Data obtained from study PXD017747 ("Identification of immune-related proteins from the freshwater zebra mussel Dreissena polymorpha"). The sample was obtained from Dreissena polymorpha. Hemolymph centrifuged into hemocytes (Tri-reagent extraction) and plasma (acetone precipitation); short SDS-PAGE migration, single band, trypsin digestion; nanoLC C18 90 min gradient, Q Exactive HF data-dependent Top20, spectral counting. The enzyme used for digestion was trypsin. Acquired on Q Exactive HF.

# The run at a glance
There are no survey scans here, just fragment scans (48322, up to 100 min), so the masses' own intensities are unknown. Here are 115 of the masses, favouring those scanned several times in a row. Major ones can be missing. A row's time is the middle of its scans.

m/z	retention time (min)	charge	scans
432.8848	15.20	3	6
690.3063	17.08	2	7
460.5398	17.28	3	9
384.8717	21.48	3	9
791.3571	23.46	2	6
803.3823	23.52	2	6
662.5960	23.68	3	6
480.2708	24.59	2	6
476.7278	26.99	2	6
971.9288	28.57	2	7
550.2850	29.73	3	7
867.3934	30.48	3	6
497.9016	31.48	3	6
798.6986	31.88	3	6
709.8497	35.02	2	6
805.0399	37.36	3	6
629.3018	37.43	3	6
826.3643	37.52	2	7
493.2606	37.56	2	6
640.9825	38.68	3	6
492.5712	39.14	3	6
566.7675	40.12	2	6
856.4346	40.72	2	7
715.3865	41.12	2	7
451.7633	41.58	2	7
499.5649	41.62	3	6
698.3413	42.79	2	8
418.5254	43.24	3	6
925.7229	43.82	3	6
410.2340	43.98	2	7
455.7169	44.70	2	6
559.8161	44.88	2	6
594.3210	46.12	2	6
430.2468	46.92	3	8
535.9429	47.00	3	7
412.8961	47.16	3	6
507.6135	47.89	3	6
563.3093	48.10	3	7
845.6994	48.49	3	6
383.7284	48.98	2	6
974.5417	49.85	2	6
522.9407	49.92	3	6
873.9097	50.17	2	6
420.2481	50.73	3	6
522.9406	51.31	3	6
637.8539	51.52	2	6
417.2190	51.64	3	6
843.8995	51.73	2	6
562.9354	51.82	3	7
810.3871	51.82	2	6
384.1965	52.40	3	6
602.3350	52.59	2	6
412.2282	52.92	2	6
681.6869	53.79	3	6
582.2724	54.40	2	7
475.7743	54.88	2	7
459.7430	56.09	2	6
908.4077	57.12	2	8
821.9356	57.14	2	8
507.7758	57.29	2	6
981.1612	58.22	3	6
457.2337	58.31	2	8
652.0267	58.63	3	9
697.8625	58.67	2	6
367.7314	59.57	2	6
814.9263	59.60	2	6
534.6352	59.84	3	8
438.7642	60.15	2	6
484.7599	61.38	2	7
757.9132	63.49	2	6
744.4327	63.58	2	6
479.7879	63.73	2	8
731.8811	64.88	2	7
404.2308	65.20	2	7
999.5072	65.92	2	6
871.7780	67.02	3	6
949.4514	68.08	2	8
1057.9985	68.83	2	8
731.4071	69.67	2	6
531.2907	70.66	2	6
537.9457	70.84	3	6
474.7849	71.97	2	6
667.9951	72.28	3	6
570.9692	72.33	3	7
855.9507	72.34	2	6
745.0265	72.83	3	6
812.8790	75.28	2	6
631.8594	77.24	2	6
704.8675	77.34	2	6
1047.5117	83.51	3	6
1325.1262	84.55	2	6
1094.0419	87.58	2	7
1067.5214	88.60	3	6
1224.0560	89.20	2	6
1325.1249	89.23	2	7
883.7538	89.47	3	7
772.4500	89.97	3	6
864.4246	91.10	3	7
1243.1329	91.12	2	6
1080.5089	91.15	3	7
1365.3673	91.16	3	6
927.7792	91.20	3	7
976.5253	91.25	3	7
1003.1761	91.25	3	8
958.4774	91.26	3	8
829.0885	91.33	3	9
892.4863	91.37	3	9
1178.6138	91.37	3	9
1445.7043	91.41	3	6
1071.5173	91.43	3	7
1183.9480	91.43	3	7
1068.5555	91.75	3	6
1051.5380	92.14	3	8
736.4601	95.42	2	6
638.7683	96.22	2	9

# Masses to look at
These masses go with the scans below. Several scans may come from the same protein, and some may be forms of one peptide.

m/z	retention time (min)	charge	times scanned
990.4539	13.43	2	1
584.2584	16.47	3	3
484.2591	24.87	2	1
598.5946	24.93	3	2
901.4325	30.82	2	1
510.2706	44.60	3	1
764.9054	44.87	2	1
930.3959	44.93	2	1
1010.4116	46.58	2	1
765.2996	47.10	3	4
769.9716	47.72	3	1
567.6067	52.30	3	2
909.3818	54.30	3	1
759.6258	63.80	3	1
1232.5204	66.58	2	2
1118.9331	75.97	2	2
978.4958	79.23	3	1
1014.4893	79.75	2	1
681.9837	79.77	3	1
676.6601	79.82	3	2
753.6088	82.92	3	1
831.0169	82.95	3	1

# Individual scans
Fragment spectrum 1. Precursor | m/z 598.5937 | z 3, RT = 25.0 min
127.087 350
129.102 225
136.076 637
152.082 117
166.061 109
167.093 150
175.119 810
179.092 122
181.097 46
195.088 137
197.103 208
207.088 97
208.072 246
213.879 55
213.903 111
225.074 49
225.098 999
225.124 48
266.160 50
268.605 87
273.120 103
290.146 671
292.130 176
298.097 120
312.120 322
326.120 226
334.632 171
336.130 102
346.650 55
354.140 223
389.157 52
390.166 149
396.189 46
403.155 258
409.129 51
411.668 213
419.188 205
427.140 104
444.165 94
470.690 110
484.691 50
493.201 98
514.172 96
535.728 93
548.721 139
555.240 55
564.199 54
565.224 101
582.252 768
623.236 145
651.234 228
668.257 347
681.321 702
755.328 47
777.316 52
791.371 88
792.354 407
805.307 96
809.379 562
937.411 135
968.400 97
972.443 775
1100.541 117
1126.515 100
Peak assignments: 136.076 = Imm-Y, 175.119 = y1, 197.103 = a2, 207.088 = b2-18, 225.098 = b2, 273.120 = y2-17, 290.146 = y2, 292.130 = internal YQ, 298.097 = internal C(cam)H, 326.120 = b5(2+), 336.130 = b3-18, 354.140 = b3, 396.189 = y6-18(2+), 403.155 = b6-17(2+), 409.129 = internal HEC(cam)-18, 411.668 = b6(2+), 419.188 = y3, 427.140 = internal HEC(cam), 484.691 = b7-17(2+), 493.201 = b7(2+), 514.172 = b4, 548.721 = b8-17(2+), 564.199 = internal HEC(cam)H, 565.224 = y4-17, 582.252 = y4, 623.236 = a5, 651.234 = b5, 681.321 = y5, 791.371 = y6-18, 792.354 = y6-17, 805.307 = b6-17, 809.379 = y6, 972.443 = y7, 1126.515 = y8-17
Putative IDs:
#1 SHEC(cam)HK(carb)YQVYEDR (confidence 90%)
Source protein: Platelet-derived growth factor (PDGF) family profile domain-containing protein (DPMN_116218, A0A9D4QTC7)

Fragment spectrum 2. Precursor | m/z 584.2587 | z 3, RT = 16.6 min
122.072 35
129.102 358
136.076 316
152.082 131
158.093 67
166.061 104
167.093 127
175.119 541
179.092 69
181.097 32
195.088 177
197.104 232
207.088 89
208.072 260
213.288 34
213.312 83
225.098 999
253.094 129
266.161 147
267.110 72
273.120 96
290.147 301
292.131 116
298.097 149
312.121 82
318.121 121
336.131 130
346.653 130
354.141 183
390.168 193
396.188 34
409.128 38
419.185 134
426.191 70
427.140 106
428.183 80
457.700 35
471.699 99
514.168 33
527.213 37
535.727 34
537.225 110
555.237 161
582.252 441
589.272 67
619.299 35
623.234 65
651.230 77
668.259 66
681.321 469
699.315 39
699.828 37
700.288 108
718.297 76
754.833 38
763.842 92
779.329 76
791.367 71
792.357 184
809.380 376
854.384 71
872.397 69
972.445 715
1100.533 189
Compared with scan 1, this peptide measures about 43.01 Da lighter. Recurring here: that scan's b5, y1, y2, y3, y4, y5, y6 and y7. Moved by the same mass, divided by the ion's charge: scan 1's b6(2+) to 390.168, b7(2+) to 471.699.
Peak assignments: 136.076 = Imm-Y, 158.093 = y1-17, 175.119 = y1, 197.104 = a2, 207.088 = b2-18, 225.098 = b2, 266.161 = internal HK, 267.110 = internal HE, 273.120 = y2-17, 290.147 = y2, 292.131 = internal YQ, 298.097 = internal C(cam)H, 336.131 = b3-18, 354.141 = b3, 390.168 = b6(2+), 396.188 = y6-18(2+), 409.128 = internal HEC(cam)-18, 419.185 = y3, 426.191 = internal C(cam)HK, 427.140 = internal HEC(cam), 471.699 = b7(2+), 514.168 = b4, 527.213 = b8-17(2+), 535.727 = b8(2+), 555.237 = internal EC(cam)HK, 582.252 = y4, 619.299 = y9(2+), 623.234 = a5, 651.230 = b5, 681.321 = y5, 699.315 = y10(2+), 754.833 = y11-18(2+), 763.842 = y11(2+), 779.329 = b6, 791.367 = y6-18, 792.357 = y6-17, 809.380 = y6, 972.445 = y7, 1100.533 = y8
Putative IDs:
#1 SHEC(cam)HKYQVYEDR (confidence 99%)
Source protein: Platelet-derived growth factor (PDGF) family profile domain-containing protein (DPMN_116218, A0A9D4QTC7)

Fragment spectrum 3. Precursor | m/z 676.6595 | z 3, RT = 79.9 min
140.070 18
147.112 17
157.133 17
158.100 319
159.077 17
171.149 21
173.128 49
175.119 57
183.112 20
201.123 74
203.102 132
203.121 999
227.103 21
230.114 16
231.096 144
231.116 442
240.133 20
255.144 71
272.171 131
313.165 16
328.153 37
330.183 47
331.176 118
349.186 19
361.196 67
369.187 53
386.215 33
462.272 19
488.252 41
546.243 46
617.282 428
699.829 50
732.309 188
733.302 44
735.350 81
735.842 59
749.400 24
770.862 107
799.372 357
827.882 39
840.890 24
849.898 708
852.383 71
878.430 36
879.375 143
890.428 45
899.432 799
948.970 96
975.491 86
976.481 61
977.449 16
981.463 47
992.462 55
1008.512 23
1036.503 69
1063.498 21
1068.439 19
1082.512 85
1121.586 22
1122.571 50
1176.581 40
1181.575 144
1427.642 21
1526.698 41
Peak assignments: 159.077 = internal TG, 173.128 = internal VT-28, 175.119 = y1, 183.112 = internal VT-18, 201.123 = internal VT, 203.121 = a2, 230.114 = internal TGA, 231.116 = b2, 255.144 = y2-17, 272.171 = y2, 330.183 = b3, 369.187 = y3-17, 386.215 = y3, 488.252 = b5, 546.243 = y4, 617.282 = y5, 699.829 = y12(2+), 732.309 = y6, 735.350 = y13(2+), 770.862 = y14(2+), 799.372 = y15(2+), 840.890 = y16-18(2+), 849.898 = y16(2+), 852.383 = b9, 879.375 = y7, 890.428 = y17-18(2+), 899.432 = y17(2+), 948.970 = y18(2+), 992.462 = y8, 1008.512 = a11, 1036.503 = b11, 1063.498 = y9, 1176.581 = y10
Putative IDs:
#1 MVVTGAAAEIALFDAC(cam)NPR plus a sodium ion in place of a proton (+21.982 Da), site not determined (confidence 90%)
Source protein: Platelet-derived growth factor (PDGF) family profile domain-containing protein (DPMN_116218, A0A9D4QTC7)

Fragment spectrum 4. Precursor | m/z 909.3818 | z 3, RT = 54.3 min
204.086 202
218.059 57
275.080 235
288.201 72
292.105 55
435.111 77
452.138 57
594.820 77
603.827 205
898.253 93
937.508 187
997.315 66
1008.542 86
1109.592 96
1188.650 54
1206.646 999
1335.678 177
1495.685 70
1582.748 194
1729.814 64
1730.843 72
Peak assignments: 218.059 = b2, 275.080 = b3, 288.201 = y2, 435.111 = b4, 594.820 = y10-18(2+), 603.827 = y10(2+), 898.253 = b8, 937.508 = y7, 997.315 = b9, 1008.542 = y8, 1109.592 = y9, 1206.646 = y10, 1335.678 = y11, 1582.748 = y13, 1729.814 = y14
Putative IDs:
#1 C(cam)GGC(cam)C(cam)TSDVFSC(cam)EPTATQEKYLR (confidence 99%)
Source protein: Platelet-derived growth factor (PDGF) family profile domain-containing protein (DPMN_116218, A0A9D4QTC7)

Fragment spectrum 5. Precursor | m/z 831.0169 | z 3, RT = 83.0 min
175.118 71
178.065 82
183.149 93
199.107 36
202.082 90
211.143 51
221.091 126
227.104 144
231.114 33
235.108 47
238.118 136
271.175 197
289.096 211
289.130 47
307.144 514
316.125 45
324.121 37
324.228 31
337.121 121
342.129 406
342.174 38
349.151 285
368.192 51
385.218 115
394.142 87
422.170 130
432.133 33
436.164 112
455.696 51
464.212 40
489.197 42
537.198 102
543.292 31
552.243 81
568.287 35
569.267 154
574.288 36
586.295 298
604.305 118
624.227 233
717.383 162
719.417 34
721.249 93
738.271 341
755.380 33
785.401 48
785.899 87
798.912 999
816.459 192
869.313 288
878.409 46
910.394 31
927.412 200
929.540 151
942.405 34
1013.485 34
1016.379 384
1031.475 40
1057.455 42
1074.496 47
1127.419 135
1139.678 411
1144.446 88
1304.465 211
Peak assignments: 199.107 = internal PE-28, 202.082 = internal NS, 227.104 = internal PE, 271.175 = b2, 289.096 = internal C(cam)Q, 289.130 = y2-18, 307.144 = y2, 316.125 = internal NSN, 324.121 = internal PED-18, 342.129 = internal PED, 342.174 = b6(2+), 368.192 = b3-17, 385.218 = b3, 422.170 = y3, 432.133 = internal NSDD, 436.164 = internal C(cam)QF, 455.696 = b8-17(2+), 464.212 = b8(2+), 489.197 = internal PEDF, 537.198 = y4, 568.287 = b5-18, 569.267 = b5-17, 586.295 = b5, 624.227 = y5, 721.249 = y6-17, 738.271 = y6, 869.313 = y7, 910.394 = b8-17, 927.412 = b8, 1016.379 = y8, 1057.455 = b9-17, 1074.496 = b9, 1127.419 = y9-17, 1144.446 = y9, 1304.465 = y10
Putative IDs:
#1 VK(carb)NSNPEDFLC(cam)QFMNSDDC(cam)K (confidence 45%)
#2 (carb)-VKNSNPEDFLC(cam)QFMNSDDC(cam)K (confidence 40%)
Too few site-determining ions to place the modification firmly.
Source protein: Platelet-derived growth factor (PDGF) family profile domain-containing protein (DPMN_116218, A0A9D4QTC7)

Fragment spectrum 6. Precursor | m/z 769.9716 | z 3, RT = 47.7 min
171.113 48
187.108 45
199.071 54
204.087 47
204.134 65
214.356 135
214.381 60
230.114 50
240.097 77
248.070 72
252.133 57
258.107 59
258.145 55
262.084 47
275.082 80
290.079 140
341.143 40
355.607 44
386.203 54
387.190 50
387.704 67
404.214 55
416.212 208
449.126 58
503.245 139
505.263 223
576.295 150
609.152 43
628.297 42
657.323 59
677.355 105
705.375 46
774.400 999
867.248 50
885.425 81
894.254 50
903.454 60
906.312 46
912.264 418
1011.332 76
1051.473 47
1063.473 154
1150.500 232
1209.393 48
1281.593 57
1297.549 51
Peak assignments: 230.114 = internal TQ, 240.097 = internal QE-18, 248.070 = internal SC(cam), 258.107 = internal QE, 258.145 = y2-18, 262.084 = internal C(cam)T, 275.082 = b3, 290.079 = internal C(cam)E, 386.203 = y3-18, 387.190 = y3-17, 387.704 = y7(2+), 404.214 = y3, 449.126 = b4, 505.263 = y4, 576.295 = y5, 609.152 = b5, 628.297 = internal PTATQE, 677.355 = y6, 774.400 = y7, 885.425 = y8-18, 894.254 = b8-18, 903.454 = y8, 912.264 = b8, 1011.332 = b9, 1063.473 = y9, 1150.500 = y10
Putative IDs:
#1 C(cam)GGC(pam)C(cam)TSDVFSC(cam)EPTATQEK (confidence 90%)
Source protein: Platelet-derived growth factor (PDGF) family profile domain-containing protein (DPMN_116218, A0A9D4QTC7)

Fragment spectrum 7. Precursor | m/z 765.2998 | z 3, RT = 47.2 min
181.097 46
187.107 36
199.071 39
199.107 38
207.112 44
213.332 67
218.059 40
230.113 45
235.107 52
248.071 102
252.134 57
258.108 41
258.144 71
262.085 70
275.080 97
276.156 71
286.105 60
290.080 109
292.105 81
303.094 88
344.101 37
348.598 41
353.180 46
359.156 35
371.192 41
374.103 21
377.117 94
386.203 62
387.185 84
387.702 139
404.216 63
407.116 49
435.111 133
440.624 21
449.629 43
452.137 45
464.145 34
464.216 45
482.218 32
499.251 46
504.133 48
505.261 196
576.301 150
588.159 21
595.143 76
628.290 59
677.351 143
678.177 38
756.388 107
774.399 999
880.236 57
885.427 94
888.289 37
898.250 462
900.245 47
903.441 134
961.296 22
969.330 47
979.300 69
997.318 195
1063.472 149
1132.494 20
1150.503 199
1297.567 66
Relative to scan 6, this peptide measures about 14.02 Da lighter. The peaks in common include scan 6's y4, y5, y6, y7, y7(2+), y8, y9 and y10. Shifted by that mass: that scan's b4 to 435.111, b5 to 595.143, b8 to 898.250, b9 to 997.318.
Peak assignments: 181.097 = internal PT-18, 199.107 = internal PT, 207.112 = internal FS-28, 218.059 = b2, 230.113 = internal TQ, 235.107 = internal FS, 248.071 = internal SC(cam), 258.108 = internal QE, 258.144 = y2-18, 262.085 = internal C(cam)T, 275.080 = b3, 276.156 = y2, 290.080 = internal C(cam)E, 359.156 = internal TQE, 371.192 = internal PTAT, 386.203 = y3-18, 387.185 = y3-17, 387.702 = y7(2+), 404.216 = y3, 407.116 = a4, 435.111 = b4, 464.145 = internal C(cam)TSD, 499.251 = internal PTATQ, 505.261 = y4, 576.301 = y5, 595.143 = b5, 628.290 = internal PTATQE, 677.351 = y6, 678.177 = b6-18, 756.388 = y7-18, 774.399 = y7, 880.236 = b8-18, 885.427 = y8-18, 898.250 = b8, 903.441 = y8, 979.300 = b9-18, 997.318 = b9, 1063.472 = y9, 1132.494 = y10-18, 1150.503 = y10, 1297.567 = y11
Putative IDs:
#1 C(cam)GGC(cam)C(cam)TSDVFSC(cam)EPTATQEK (confidence 99%)
Source protein: Platelet-derived growth factor (PDGF) family profile domain-containing protein (DPMN_116218, A0A9D4QTC7)

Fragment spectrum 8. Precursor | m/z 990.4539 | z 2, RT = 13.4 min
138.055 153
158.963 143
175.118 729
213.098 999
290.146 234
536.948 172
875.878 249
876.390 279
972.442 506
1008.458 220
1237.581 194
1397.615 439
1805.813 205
Compared with scan 2, this peptide measures about 229.14 Da heavier. Recurring here: scan 2's y1, y2 and y7. Shifted by that mass: scan 2's b6 to 1008.458 (b8 here).
Peak assignments: 175.118 = y1, 290.146 = y2, 875.878 = y13(2+), 972.442 = y7, 1008.458 = b8, 1237.581 = y9, 1397.615 = y10, 1805.813 = b14
Putative IDs:
#1 TKSHEC(cam)HKYQVYEDR (confidence 90%)
Source protein: Platelet-derived growth factor (PDGF) family profile domain-containing protein (DPMN_116218, A0A9D4QTC7)

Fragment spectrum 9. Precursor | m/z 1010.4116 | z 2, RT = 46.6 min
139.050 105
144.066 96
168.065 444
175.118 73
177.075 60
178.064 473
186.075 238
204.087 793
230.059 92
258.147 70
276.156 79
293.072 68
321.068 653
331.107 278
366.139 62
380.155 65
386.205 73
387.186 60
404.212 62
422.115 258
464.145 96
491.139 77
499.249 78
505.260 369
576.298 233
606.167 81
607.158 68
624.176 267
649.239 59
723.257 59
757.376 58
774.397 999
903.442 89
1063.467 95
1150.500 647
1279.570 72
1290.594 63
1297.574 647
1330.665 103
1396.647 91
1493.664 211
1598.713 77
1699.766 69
Relative to scan 7, this peptide measures about 274.07 Da lighter. Shared peaks include scan 7's y3, y4, y5, y7, y8, y9, y10 and y11. Shifted by that mass: scan 7's b5 to 321.068 (b2 here), b8 to 624.176 (b5 here).
Peak assignments: 258.147 = y2-18, 276.156 = y2, 293.072 = a2, 321.068 = b2, 386.205 = y3-18, 387.186 = y3-17, 404.212 = y3, 422.115 = b3, 464.145 = internal C(cam)TSD, 491.139 = b4-18, 499.249 = internal PTATQ, 505.260 = y4, 576.298 = y5, 606.167 = b5-18, 624.176 = b5, 757.376 = y7-17, 774.397 = y7, 903.442 = y8, 1063.467 = y9, 1150.500 = y10, 1279.570 = y11-18, 1297.574 = y11, 1396.647 = y12, 1493.664 = y13-18, 1598.713 = y14, 1699.766 = y15
Putative IDs:
#1 C(cam)C(cam)TSDVFSC(cam)EPTATQEK (confidence 99%)
Source protein: Platelet-derived growth factor (PDGF) family profile domain-containing protein (DPMN_116218, A0A9D4QTC7)

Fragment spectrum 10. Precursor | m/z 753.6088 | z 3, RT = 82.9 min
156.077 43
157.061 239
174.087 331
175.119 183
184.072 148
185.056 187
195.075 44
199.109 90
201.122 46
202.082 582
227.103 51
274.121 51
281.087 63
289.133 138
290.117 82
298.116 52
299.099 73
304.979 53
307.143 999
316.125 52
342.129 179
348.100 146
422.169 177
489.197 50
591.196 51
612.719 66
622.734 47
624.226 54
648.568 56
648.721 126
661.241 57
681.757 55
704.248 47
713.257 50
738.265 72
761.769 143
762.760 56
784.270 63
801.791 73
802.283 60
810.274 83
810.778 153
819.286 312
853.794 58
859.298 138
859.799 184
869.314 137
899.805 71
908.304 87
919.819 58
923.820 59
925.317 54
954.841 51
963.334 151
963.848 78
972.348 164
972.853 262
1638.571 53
Peak assignments: 174.087 = a2, 184.072 = b2-18, 185.056 = b2-17, 199.109 = internal PE-28, 202.082 = b2, 227.103 = internal PE, 274.121 = internal LC(cam), 289.133 = y2-18, 290.117 = y2-17, 298.116 = b3-18, 299.099 = b3-17, 307.143 = y2, 316.125 = b3, 422.169 = y3, 624.226 = y5, 648.568 = y15(3+), 738.265 = y6, 859.298 = y13(2+), 859.799 = y13(2+) isotope, 869.314 = y7, 923.820 = y14(2+), 963.334 = y15-18(2+), 963.848 = y15-17(2+), 972.348 = y15(2+), 972.853 = y15(2+) isotope
Putative IDs:
#1 NSNPEDFLC(cam)QFMNSDDC(cam)K + a calcium ion in place of two protons (+37.947 Da) (site open) (confidence 90%)
Source protein: Platelet-derived growth factor (PDGF) family profile domain-containing protein (DPMN_116218, A0A9D4QTC7)

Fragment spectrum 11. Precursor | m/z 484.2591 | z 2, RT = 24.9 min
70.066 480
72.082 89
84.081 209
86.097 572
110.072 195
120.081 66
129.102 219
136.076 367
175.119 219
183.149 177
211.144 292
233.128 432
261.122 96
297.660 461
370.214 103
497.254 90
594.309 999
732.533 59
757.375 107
Peak assignments: 70.066 = Imm-P, 86.097 = Imm-L/I, 110.072 = Imm-H, 136.076 = Imm-Y, 175.119 = y1, 183.149 = a2, 211.144 = b2, 233.128 = internal PY-28, 261.122 = internal PY, 297.660 = y5(2+), 497.254 = y4, 594.309 = y5, 757.375 = y6
Putative IDs:
#1 LPYPGAH(cam)R (confidence 70%)
Source protein: Platelet-derived growth factor (PDGF) family profile domain-containing protein (DPMN_116218, A0A9D4QTC7), if the peptide is right

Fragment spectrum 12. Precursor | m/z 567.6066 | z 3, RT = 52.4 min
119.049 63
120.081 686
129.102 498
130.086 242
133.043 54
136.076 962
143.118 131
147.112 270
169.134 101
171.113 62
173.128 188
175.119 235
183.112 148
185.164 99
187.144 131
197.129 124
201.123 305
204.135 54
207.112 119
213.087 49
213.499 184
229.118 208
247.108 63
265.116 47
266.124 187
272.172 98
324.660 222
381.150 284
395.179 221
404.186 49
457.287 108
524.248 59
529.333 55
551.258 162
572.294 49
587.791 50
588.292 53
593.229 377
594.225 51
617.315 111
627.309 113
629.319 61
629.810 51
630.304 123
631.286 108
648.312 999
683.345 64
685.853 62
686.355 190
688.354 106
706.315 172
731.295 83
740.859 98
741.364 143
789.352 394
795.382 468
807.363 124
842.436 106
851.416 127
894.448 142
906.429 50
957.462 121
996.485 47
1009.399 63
Peak assignments: 120.081 = Imm-F, 133.043 = Imm-C(cam), 173.128 = internal TV-28, 183.112 = internal TV-18, 201.123 = internal TV, 213.087 = internal DP, 229.118 = internal DI, 266.124 = b2, 272.172 = y2-18, 324.660 = y5(2+), 381.150 = b3, 395.179 = b7-18(2+), 404.186 = b7(2+), 551.258 = y4, 593.229 = b5, 630.304 = y5-18, 631.286 = y5-17, 648.312 = y5, 706.315 = b6, 789.352 = b7-18, 795.382 = y6, 807.363 = b7, 894.448 = y7, 906.429 = b8
Putative IDs:
#1 HQDPDITVFPTC(cam)TR(me) (confidence 40%)
Source protein: Platelet-derived growth factor (PDGF) family profile domain-containing protein (DPMN_116218, A0A9D4QTC7), if the peptide is right

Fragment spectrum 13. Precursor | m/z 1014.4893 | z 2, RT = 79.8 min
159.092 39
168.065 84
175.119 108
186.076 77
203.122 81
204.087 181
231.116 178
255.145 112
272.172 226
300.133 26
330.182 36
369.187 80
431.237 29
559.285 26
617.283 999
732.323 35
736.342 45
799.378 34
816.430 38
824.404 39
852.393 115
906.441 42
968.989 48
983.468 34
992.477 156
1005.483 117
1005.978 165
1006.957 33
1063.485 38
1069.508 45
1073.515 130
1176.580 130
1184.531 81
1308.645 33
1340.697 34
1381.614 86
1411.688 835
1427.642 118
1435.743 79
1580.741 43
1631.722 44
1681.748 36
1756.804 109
Same neutral mass as scan 3, in a different charge state and at about the same time. The peaks in common include that scan's y1, y2, y5, y6, y8, y9, y10 and y15(2+).
Peak assignments: 175.119 = y1, 203.122 = a2, 231.116 = b2, 255.145 = y2-17, 272.172 = y2, 330.182 = b3, 369.187 = y3-17, 431.237 = b4, 559.285 = b6, 617.283 = y5, 732.323 = y6, 799.378 = y15(2+), 852.393 = b9, 992.477 = y8, 1005.483 = precursor-18(2+), 1005.978 = precursor-17(2+), 1063.485 = y9, 1176.580 = y10, 1381.614 = y12-17, 1411.688 = b14, 1580.741 = y15-17, 1681.748 = y16-17, 1756.804 = b17
Putative IDs:
#1 MVVTGAAAEIALFDAC(cam)NPR, carrying a sodium ion in place of a proton (+21.982 Da) at an undetermined site (confidence 90%)
Source protein: Platelet-derived growth factor (PDGF) family profile domain-containing protein (DPMN_116218, A0A9D4QTC7)

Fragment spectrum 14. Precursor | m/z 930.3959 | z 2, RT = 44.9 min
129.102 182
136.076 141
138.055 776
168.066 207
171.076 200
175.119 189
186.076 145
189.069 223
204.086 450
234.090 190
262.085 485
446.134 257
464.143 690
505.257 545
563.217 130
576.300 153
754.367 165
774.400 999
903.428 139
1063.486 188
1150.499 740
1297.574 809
Relative to scan 9, the neutral mass is about 160.03 Da lighter. Recurring here: scan 9's y4, y5, y7, y8, y9, y10 and y11. Shifted by that mass: that scan's b3 to 262.085 (b2 here), b5 to 464.143 (b4 here).
Peak assignments: 129.102 = y1-18, 234.090 = a2, 262.085 = b2, 446.134 = b4-18, 464.143 = b4, 505.257 = y4, 563.217 = b5, 576.300 = y5, 774.400 = y7, 903.428 = y8, 1063.486 = y9, 1150.499 = y10, 1297.574 = y11
Putative IDs:
#1 C(cam)TSDVFSC(cam)EPTATQEK (confidence 99%)
Source protein: Platelet-derived growth factor (PDGF) family profile domain-containing protein (DPMN_116218, A0A9D4QTC7)

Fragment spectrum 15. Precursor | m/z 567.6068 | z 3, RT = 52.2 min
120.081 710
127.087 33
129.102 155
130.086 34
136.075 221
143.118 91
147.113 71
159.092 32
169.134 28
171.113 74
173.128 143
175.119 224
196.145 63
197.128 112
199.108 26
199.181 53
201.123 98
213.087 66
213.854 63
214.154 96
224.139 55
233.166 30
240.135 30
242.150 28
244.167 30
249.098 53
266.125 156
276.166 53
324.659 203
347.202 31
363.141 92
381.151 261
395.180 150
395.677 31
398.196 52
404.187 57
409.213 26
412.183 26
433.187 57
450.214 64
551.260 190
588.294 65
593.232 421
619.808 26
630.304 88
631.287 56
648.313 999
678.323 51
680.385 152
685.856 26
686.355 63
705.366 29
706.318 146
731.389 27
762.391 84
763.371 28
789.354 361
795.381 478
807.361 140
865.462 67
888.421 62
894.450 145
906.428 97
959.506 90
Peak assignments: 120.081 = Imm-F, 171.113 = internal PT-28, 173.128 = internal TV-28, 175.119 = y1, 199.108 = internal PT, 201.123 = internal TV, 213.087 = internal DP, 249.098 = b2-17, 266.125 = b2, 276.166 = y2, 324.659 = y5(2+), 363.141 = b3-18, 381.151 = b3, 395.180 = b7-18(2+), 398.196 = y6(2+), 404.187 = b7(2+), 433.187 = y3-17, 450.214 = y3, 551.260 = y4, 593.232 = b5, 630.304 = y5-18, 631.287 = y5-17, 648.313 = y5, 678.323 = a6, 706.318 = b6, 789.354 = b7-18, 795.381 = y6, 807.361 = b7, 888.421 = b8-18, 894.450 = y7, 906.428 = b8
Putative IDs:
#1 HQDPDITVFPTC(pam)TR (confidence 75%)
Source protein: Platelet-derived growth factor (PDGF) family profile domain-containing protein (DPMN_116218, A0A9D4QTC7), if the peptide is right

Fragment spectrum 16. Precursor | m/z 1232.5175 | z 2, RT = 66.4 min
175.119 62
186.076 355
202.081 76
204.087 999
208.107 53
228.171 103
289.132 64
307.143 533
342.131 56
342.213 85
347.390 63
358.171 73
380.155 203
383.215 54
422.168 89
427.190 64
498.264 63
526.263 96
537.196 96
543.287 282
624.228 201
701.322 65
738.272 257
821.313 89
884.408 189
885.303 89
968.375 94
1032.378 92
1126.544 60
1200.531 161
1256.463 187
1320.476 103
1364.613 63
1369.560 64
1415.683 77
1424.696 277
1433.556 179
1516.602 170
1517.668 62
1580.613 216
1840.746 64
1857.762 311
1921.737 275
Against scan 10, the neutral mass is about 205.22 Da heavier. The peaks in common include scan 10's y2, y3, y5 and y6.
Peak assignments: 202.081 = internal NS, 228.171 = b2, 289.132 = y2-18, 307.143 = y2, 342.131 = internal PED, 342.213 = b3, 422.168 = y3, 526.263 = b5-17, 537.196 = y4, 543.287 = b5, 624.228 = y5, 738.272 = y6, 821.313 = y7-64, 884.408 = b8, 885.303 = y7, 968.375 = y8-64, 1032.378 = y8, 1126.544 = b10-18, 1256.463 = y10-64, 1320.476 = y10, 1433.556 = y11, 1580.613 = y12, 1921.737 = y15
Putative IDs:
#1 VKNSNPEDFLC(cam)QFM(ox)NSDDC(cam)K (confidence 99%)
Source protein: Platelet-derived growth factor (PDGF) family profile domain-containing protein (DPMN_116218, A0A9D4QTC7)

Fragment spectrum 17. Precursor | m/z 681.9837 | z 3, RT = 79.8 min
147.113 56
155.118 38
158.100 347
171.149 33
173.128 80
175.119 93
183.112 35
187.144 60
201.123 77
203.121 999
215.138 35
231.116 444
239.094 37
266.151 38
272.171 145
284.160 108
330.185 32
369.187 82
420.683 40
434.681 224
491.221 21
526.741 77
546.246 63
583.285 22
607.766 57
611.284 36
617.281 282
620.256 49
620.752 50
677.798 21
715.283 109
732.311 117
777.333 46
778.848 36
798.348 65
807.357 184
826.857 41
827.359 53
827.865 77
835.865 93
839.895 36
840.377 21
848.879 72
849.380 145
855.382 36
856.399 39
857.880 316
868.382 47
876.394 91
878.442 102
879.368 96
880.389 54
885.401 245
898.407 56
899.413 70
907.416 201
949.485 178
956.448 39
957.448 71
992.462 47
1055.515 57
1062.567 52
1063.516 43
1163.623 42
Relative to scan 13, the neutral mass is about 15.97 Da heavier. The peaks in common include that scan's b2, b3, y1, y2, y5, y6 and y8. Shifted by that mass, divided by the ion's charge: that scan's y15(2+) to 807.357.
Peak assignments: 173.128 = internal VT-28, 175.119 = y1, 183.112 = internal VT-18, 201.123 = internal VT, 203.121 = a2, 231.116 = b2, 272.171 = y2, 330.185 = b3, 369.187 = y3-17, 546.246 = y4, 617.281 = y5, 715.283 = y6-17, 732.311 = y6, 778.848 = y14(2+), 798.348 = y15-18(2+), 807.357 = y15(2+), 848.879 = y16-18(2+), 849.380 = y16-18(2+) isotope, 857.880 = y16(2+), 898.407 = y17-18(2+), 907.416 = y17(2+), 992.462 = y8
Putative IDs:
#1 MVVTGAAAEIALFDAC(cam)NPR and a calcium ion in place of two protons (+37.947 Da), position not fixed by the fragments (confidence 90%)
Source protein: Platelet-derived growth factor (PDGF) family profile domain-containing protein (DPMN_116218, A0A9D4QTC7)

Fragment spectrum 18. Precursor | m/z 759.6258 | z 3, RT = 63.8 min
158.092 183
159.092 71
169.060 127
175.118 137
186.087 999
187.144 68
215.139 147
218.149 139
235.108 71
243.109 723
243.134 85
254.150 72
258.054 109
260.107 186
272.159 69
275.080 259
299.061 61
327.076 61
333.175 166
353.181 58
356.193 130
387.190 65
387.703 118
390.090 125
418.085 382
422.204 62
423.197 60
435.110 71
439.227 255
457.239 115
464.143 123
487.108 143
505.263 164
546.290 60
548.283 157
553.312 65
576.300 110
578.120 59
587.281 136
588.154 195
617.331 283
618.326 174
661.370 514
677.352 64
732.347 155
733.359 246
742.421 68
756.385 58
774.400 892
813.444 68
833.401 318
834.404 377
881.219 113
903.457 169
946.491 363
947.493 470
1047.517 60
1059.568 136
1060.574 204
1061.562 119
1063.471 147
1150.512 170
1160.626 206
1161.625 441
Compared with scan 7, the neutral mass is about 17.02 Da lighter. Recurring here: scan 7's y4, y5, y6, y7, y7(2+), y8, y9 and y10. Moved by the same mass: scan 7's b3 to 258.054, b4 to 418.085, b5 to 578.120, b8 to 881.219.
Peak assignments: 258.054 = b3, 275.080 = internal GGC(cam), 387.190 = y3-17, 387.703 = y7(2+), 390.090 = a4, 418.085 = b4, 435.110 = internal GGC(cam)C(cam), 464.143 = internal C(cam)TSD, 505.263 = y4, 576.300 = y5, 578.120 = b5, 677.352 = y6, 756.385 = y7-18, 774.400 = y7, 881.219 = b8, 903.457 = y8, 1063.471 = y9, 1150.512 = y10
Putative IDs:
#1 C(pyrocam)GGC(cam)C(cam)TSDVFSC(cam)EPTATQEK (confidence 70%)
Source protein: Platelet-derived growth factor (PDGF) family profile domain-containing protein (DPMN_116218, A0A9D4QTC7), if the peptide is right

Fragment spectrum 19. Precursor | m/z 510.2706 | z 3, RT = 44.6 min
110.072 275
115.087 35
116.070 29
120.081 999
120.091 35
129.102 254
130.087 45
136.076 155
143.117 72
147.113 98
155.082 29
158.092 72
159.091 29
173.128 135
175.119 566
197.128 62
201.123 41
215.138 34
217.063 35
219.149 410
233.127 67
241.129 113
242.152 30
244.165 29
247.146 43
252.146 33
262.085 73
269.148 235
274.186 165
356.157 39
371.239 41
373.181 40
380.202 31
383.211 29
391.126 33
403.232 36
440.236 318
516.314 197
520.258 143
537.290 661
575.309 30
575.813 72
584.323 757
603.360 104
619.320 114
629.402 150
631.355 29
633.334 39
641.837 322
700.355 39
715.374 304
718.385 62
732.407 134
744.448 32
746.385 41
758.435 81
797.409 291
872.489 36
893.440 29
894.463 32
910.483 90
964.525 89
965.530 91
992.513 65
Peak assignments: 110.072 = Imm-H, 120.081 = Imm-F, 136.076 = Imm-Y, 155.082 = internal PG, 158.092 = y1-17, 175.119 = y1, 219.149 = a2, 247.146 = b2, 269.148 = y5(2+), 371.239 = internal TRL, 373.181 = internal DTR, 383.211 = y3, 440.236 = y4, 520.258 = y5-17, 537.290 = y5, 575.309 = y10-18(2+), 575.813 = y10-17(2+), 584.323 = y10(2+), 619.320 = b5, 633.334 = y11-17(2+), 641.837 = y11(2+), 700.355 = y6, 715.374 = y12(2+), 732.407 = b6, 797.409 = y7, 910.483 = y8, 964.525 = a8, 965.530 = a8 isotope, 992.513 = b8
Putative IDs:
#1 VFDTRLPYPGAHR (confidence 99%)
Source protein: Platelet-derived growth factor (PDGF) family profile domain-containing protein (DPMN_116218, A0A9D4QTC7)

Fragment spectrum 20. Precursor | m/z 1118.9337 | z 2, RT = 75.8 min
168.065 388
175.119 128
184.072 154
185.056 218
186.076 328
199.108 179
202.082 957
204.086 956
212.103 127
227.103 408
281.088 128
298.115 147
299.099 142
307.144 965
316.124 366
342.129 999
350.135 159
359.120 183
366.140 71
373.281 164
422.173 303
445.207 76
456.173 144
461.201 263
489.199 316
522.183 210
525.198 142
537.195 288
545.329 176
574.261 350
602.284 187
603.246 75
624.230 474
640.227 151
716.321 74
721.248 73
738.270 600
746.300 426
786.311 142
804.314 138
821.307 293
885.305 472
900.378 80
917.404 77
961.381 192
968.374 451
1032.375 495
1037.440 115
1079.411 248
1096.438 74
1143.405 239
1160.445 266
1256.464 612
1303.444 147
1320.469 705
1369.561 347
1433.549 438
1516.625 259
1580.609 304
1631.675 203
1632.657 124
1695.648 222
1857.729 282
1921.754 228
Against scan 16, this peptide measures about 227.17 Da lighter. Shared peaks include scan 16's y5, y6, y7, y8, y10, y11, y12 and y15. Moved by the same mass: that scan's b5 to 316.124 (b3 here).
Peak assignments: 184.072 = b2-18, 185.056 = b2-17, 199.108 = internal PE-28, 202.082 = b2, 212.103 = internal NP, 227.103 = internal PE, 298.115 = b3-18, 299.099 = b3-17, 307.144 = y2, 316.124 = b3, 342.129 = internal PED, 422.173 = y3, 456.173 = internal NPED, 489.199 = internal PEDF, 525.198 = b5-17, 537.195 = y4, 602.284 = internal PEDFL, 624.230 = y5, 640.227 = b6-17, 721.248 = y6-17, 738.270 = y6, 786.311 = b7-18, 804.314 = b7, 821.307 = y7-64, 885.305 = y7, 900.378 = b8-17, 917.404 = b8, 961.381 = y15(2+), 968.374 = y8-64, 1032.375 = y8, 1096.438 = y9-64, 1143.405 = y9-17, 1160.445 = y9, 1256.464 = y10-64, 1303.444 = y10-17, 1320.469 = y10, 1369.561 = y11-64, 1433.549 = y11, 1516.625 = y12-64, 1580.609 = y12, 1695.648 = y13, 1921.754 = y15
Putative IDs:
#1 NSNPEDFLC(cam)QFM(ox)NSDDC(cam)K (confidence 99%)
Source protein: Platelet-derived growth factor (PDGF) family profile domain-containing protein (DPMN_116218, A0A9D4QTC7)

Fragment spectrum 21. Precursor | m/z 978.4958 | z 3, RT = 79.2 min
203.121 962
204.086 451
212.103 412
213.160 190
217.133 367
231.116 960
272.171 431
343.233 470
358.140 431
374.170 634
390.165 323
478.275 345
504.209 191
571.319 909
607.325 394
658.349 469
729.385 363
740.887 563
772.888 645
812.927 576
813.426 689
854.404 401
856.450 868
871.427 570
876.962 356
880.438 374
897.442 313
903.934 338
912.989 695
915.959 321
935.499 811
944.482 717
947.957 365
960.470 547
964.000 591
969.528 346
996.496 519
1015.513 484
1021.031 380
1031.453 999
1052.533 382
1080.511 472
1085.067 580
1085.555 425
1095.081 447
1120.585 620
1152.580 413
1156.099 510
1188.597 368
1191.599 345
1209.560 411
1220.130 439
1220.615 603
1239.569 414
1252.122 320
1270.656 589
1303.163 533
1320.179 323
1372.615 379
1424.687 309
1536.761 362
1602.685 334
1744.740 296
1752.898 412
Relative to scan 17, the neutral mass is about 889.54 Da heavier. Shared peaks include scan 17's b2 and y2. Shifted by that mass, divided by the ion's charge: scan 17's y15(2+) to 1252.122 (y23(2+) here).
Peak assignments: 203.121 = a2, 231.116 = b2, 272.171 = y2, 740.887 = y13-64(2+), 772.888 = y13(2+), 903.934 = y15(2+), 960.470 = y16(2+), 1052.533 = y18(2+), 1152.580 = y20(2+), 1220.130 = y23-64(2+), 1252.122 = y23(2+)
Putative IDs:
#1 MVVTGAAAEIALFDAC(cam)NPREM(ox)TIAIPR (confidence 90%)
Source protein: Platelet-derived growth factor (PDGF) family profile domain-containing protein (DPMN_116218, A0A9D4QTC7)

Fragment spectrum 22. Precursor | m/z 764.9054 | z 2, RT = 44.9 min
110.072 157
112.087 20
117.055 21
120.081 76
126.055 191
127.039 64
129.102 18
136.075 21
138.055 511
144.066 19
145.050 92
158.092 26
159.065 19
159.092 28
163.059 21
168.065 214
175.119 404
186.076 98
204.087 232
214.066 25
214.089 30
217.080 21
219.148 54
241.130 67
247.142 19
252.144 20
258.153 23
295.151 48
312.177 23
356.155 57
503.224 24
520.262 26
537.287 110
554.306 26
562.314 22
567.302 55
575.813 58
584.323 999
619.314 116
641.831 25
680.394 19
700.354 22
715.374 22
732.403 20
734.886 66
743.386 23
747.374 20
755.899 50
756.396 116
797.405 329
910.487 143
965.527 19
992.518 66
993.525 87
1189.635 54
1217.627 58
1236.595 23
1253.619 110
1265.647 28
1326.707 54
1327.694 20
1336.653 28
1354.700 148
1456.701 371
Same neutral mass as scan 19, at another charge and at about the same time. Shared peaks include scan 19's y1, y5, y6, y7, y8, y10(2+), y11(2+) and y12(2+).
Peak assignments: 110.072 = Imm-H, 112.087 = Imm-R-17, 120.081 = Imm-F, 136.075 = Imm-Y, 158.092 = y1-17, 175.119 = y1, 217.080 = internal DT, 219.148 = a2, 247.142 = b2, 295.151 = y2-17, 312.177 = y2, 520.262 = y5-17, 537.287 = y5, 575.813 = y10-17(2+), 584.323 = y10(2+), 619.314 = b5, 641.831 = y11(2+), 700.354 = y6, 715.374 = y12(2+), 732.403 = b6, 755.899 = precursor-18(2+), 756.396 = precursor-17(2+), 797.405 = y7, 910.487 = y8, 992.518 = b8, 1189.635 = a11, 1217.627 = b11, 1265.647 = y11-17, 1354.700 = b12
Putative IDs:
#1 VFDTRLPYPGAHR (confidence 99%)
Source protein: Platelet-derived growth factor (PDGF) family profile domain-containing protein (DPMN_116218, A0A9D4QTC7)

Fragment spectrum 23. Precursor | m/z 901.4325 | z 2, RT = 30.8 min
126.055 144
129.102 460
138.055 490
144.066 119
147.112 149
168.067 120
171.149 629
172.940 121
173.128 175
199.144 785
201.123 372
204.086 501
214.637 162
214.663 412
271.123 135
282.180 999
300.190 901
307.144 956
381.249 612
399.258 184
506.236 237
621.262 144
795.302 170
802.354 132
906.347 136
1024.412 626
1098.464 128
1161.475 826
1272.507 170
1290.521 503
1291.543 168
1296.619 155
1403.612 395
Peak assignments: 129.102 = y1-18, 147.112 = y1, 171.149 = a2, 173.128 = internal VT-28, 199.144 = b2, 201.123 = internal VT, 282.180 = b3-18, 300.190 = b3, 307.144 = y2, 381.249 = b4-18, 399.258 = b4, 506.236 = y4, 621.262 = y5, 795.302 = y6, 802.354 = y13(2+), 906.347 = y7-17, 1024.412 = y8, 1161.475 = y9, 1272.507 = y10-18, 1290.521 = y10, 1296.619 = b11, 1403.612 = y11
Putative IDs:
#1 VVTVIEHTQC(pam)DAQC(cam)K (confidence 90%)
Source protein: Platelet-derived growth factor (PDGF) family profile domain-containing protein (DPMN_116218, A0A9D4QTC7)

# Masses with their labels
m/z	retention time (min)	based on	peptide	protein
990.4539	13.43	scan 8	TKSHEC(cam)HKYQVYEDR	Platelet-derived growth factor (PDGF) family profile domain-containing protein (A0A9D4QTC7)
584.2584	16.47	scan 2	SHEC(cam)HKYQVYEDR	Platelet-derived growth factor (PDGF) family profile domain-containing protein (A0A9D4QTC7)
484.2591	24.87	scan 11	LPYPGAH(cam)R (uncertain)	Platelet-derived growth factor (PDGF) family profile domain-containing protein (A0A9D4QTC7), if the peptide is right
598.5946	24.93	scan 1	SHEC(cam)HK(carb)YQVYEDR	Platelet-derived growth factor (PDGF) family profile domain-containing protein (A0A9D4QTC7)
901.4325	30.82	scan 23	VVTVIEHTQC(pam)DAQC(cam)K	Platelet-derived growth factor (PDGF) family profile domain-containing protein (A0A9D4QTC7)
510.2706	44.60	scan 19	VFDTRLPYPGAHR	Platelet-derived growth factor (PDGF) family profile domain-containing protein (A0A9D4QTC7)
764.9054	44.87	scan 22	VFDTRLPYPGAHR	Platelet-derived growth factor (PDGF) family profile domain-containing protein (A0A9D4QTC7)
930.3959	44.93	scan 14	C(cam)TSDVFSC(cam)EPTATQEK	Platelet-derived growth factor (PDGF) family profile domain-containing protein (A0A9D4QTC7)
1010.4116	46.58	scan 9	C(cam)C(cam)TSDVFSC(cam)EPTATQEK	Platelet-derived growth factor (PDGF) family profile domain-containing protein (A0A9D4QTC7)
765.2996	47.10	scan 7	C(cam)GGC(cam)C(cam)TSDVFSC(cam)EPTATQEK	Platelet-derived growth factor (PDGF) family profile domain-containing protein (A0A9D4QTC7)
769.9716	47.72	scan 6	C(cam)GGC(pam)C(cam)TSDVFSC(cam)EPTATQEK	Platelet-derived growth factor (PDGF) family profile domain-containing protein (A0A9D4QTC7)
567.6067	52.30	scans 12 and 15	HQDPDITVFPTC(pam)TR (uncertain)	Platelet-derived growth factor (PDGF) family profile domain-containing protein (A0A9D4QTC7), if the peptide is right
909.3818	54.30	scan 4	C(cam)GGC(cam)C(cam)TSDVFSC(cam)EPTATQEKYLR	Platelet-derived growth factor (PDGF) family profile domain-containing protein (A0A9D4QTC7)
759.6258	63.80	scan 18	C(pyrocam)GGC(cam)C(cam)TSDVFSC(cam)EPTATQEK (uncertain)	Platelet-derived growth factor (PDGF) family profile domain-containing protein (A0A9D4QTC7), if the peptide is right
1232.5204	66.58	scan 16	VKNSNPEDFLC(cam)QFM(ox)NSDDC(cam)K	Platelet-derived growth factor (PDGF) family profile domain-containing protein (A0A9D4QTC7)
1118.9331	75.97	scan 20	NSNPEDFLC(cam)QFM(ox)NSDDC(cam)K	Platelet-derived growth factor (PDGF) family profile domain-containing protein (A0A9D4QTC7)
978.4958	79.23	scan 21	MVVTGAAAEIALFDAC(cam)NPREM(ox)TIAIPR	Platelet-derived growth factor (PDGF) family profile domain-containing protein (A0A9D4QTC7)
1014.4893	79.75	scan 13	MVVTGAAAEIALFDAC(cam)NPR with a sodium ion in place of a proton (+21.982 Da); the site is not settled	Platelet-derived growth factor (PDGF) family profile domain-containing protein (A0A9D4QTC7)
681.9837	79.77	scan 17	MVVTGAAAEIALFDAC(cam)NPR with a calcium ion in place of two protons (+37.947 Da) (unlocalised)	Platelet-derived growth factor (PDGF) family profile domain-containing protein (A0A9D4QTC7)
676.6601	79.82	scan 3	MVVTGAAAEIALFDAC(cam)NPR + a sodium ion in place of a proton (+21.982 Da) (site open)	Platelet-derived growth factor (PDGF) family profile domain-containing protein (A0A9D4QTC7)
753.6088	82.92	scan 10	NSNPEDFLC(cam)QFMNSDDC(cam)K with a calcium ion in place of two protons (+37.947 Da); the site is not settled	Platelet-derived growth factor (PDGF) family profile domain-containing protein (A0A9D4QTC7)
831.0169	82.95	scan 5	VK(carb)NSNPEDFLC(cam)QFMNSDDC(cam)K (site uncertain)	Platelet-derived growth factor (PDGF) family profile domain-containing protein (A0A9D4QTC7)

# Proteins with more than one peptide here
- Scans 1, 2, 3, 4, 5, 6, 7, 8, 9, 10, 13, 14, 16, 17, 19, 20, 21, 22 and 23: 12 peptides of Platelet-derived growth factor (PDGF) family profile domain-containing protein (DPMN_116218, A0A9D4QTC7). These scans cover residues 31-50, 66-92, 110-145 and 153-182 of its 363 residues. Scans 11, 12, 15 and 18 may belong here too.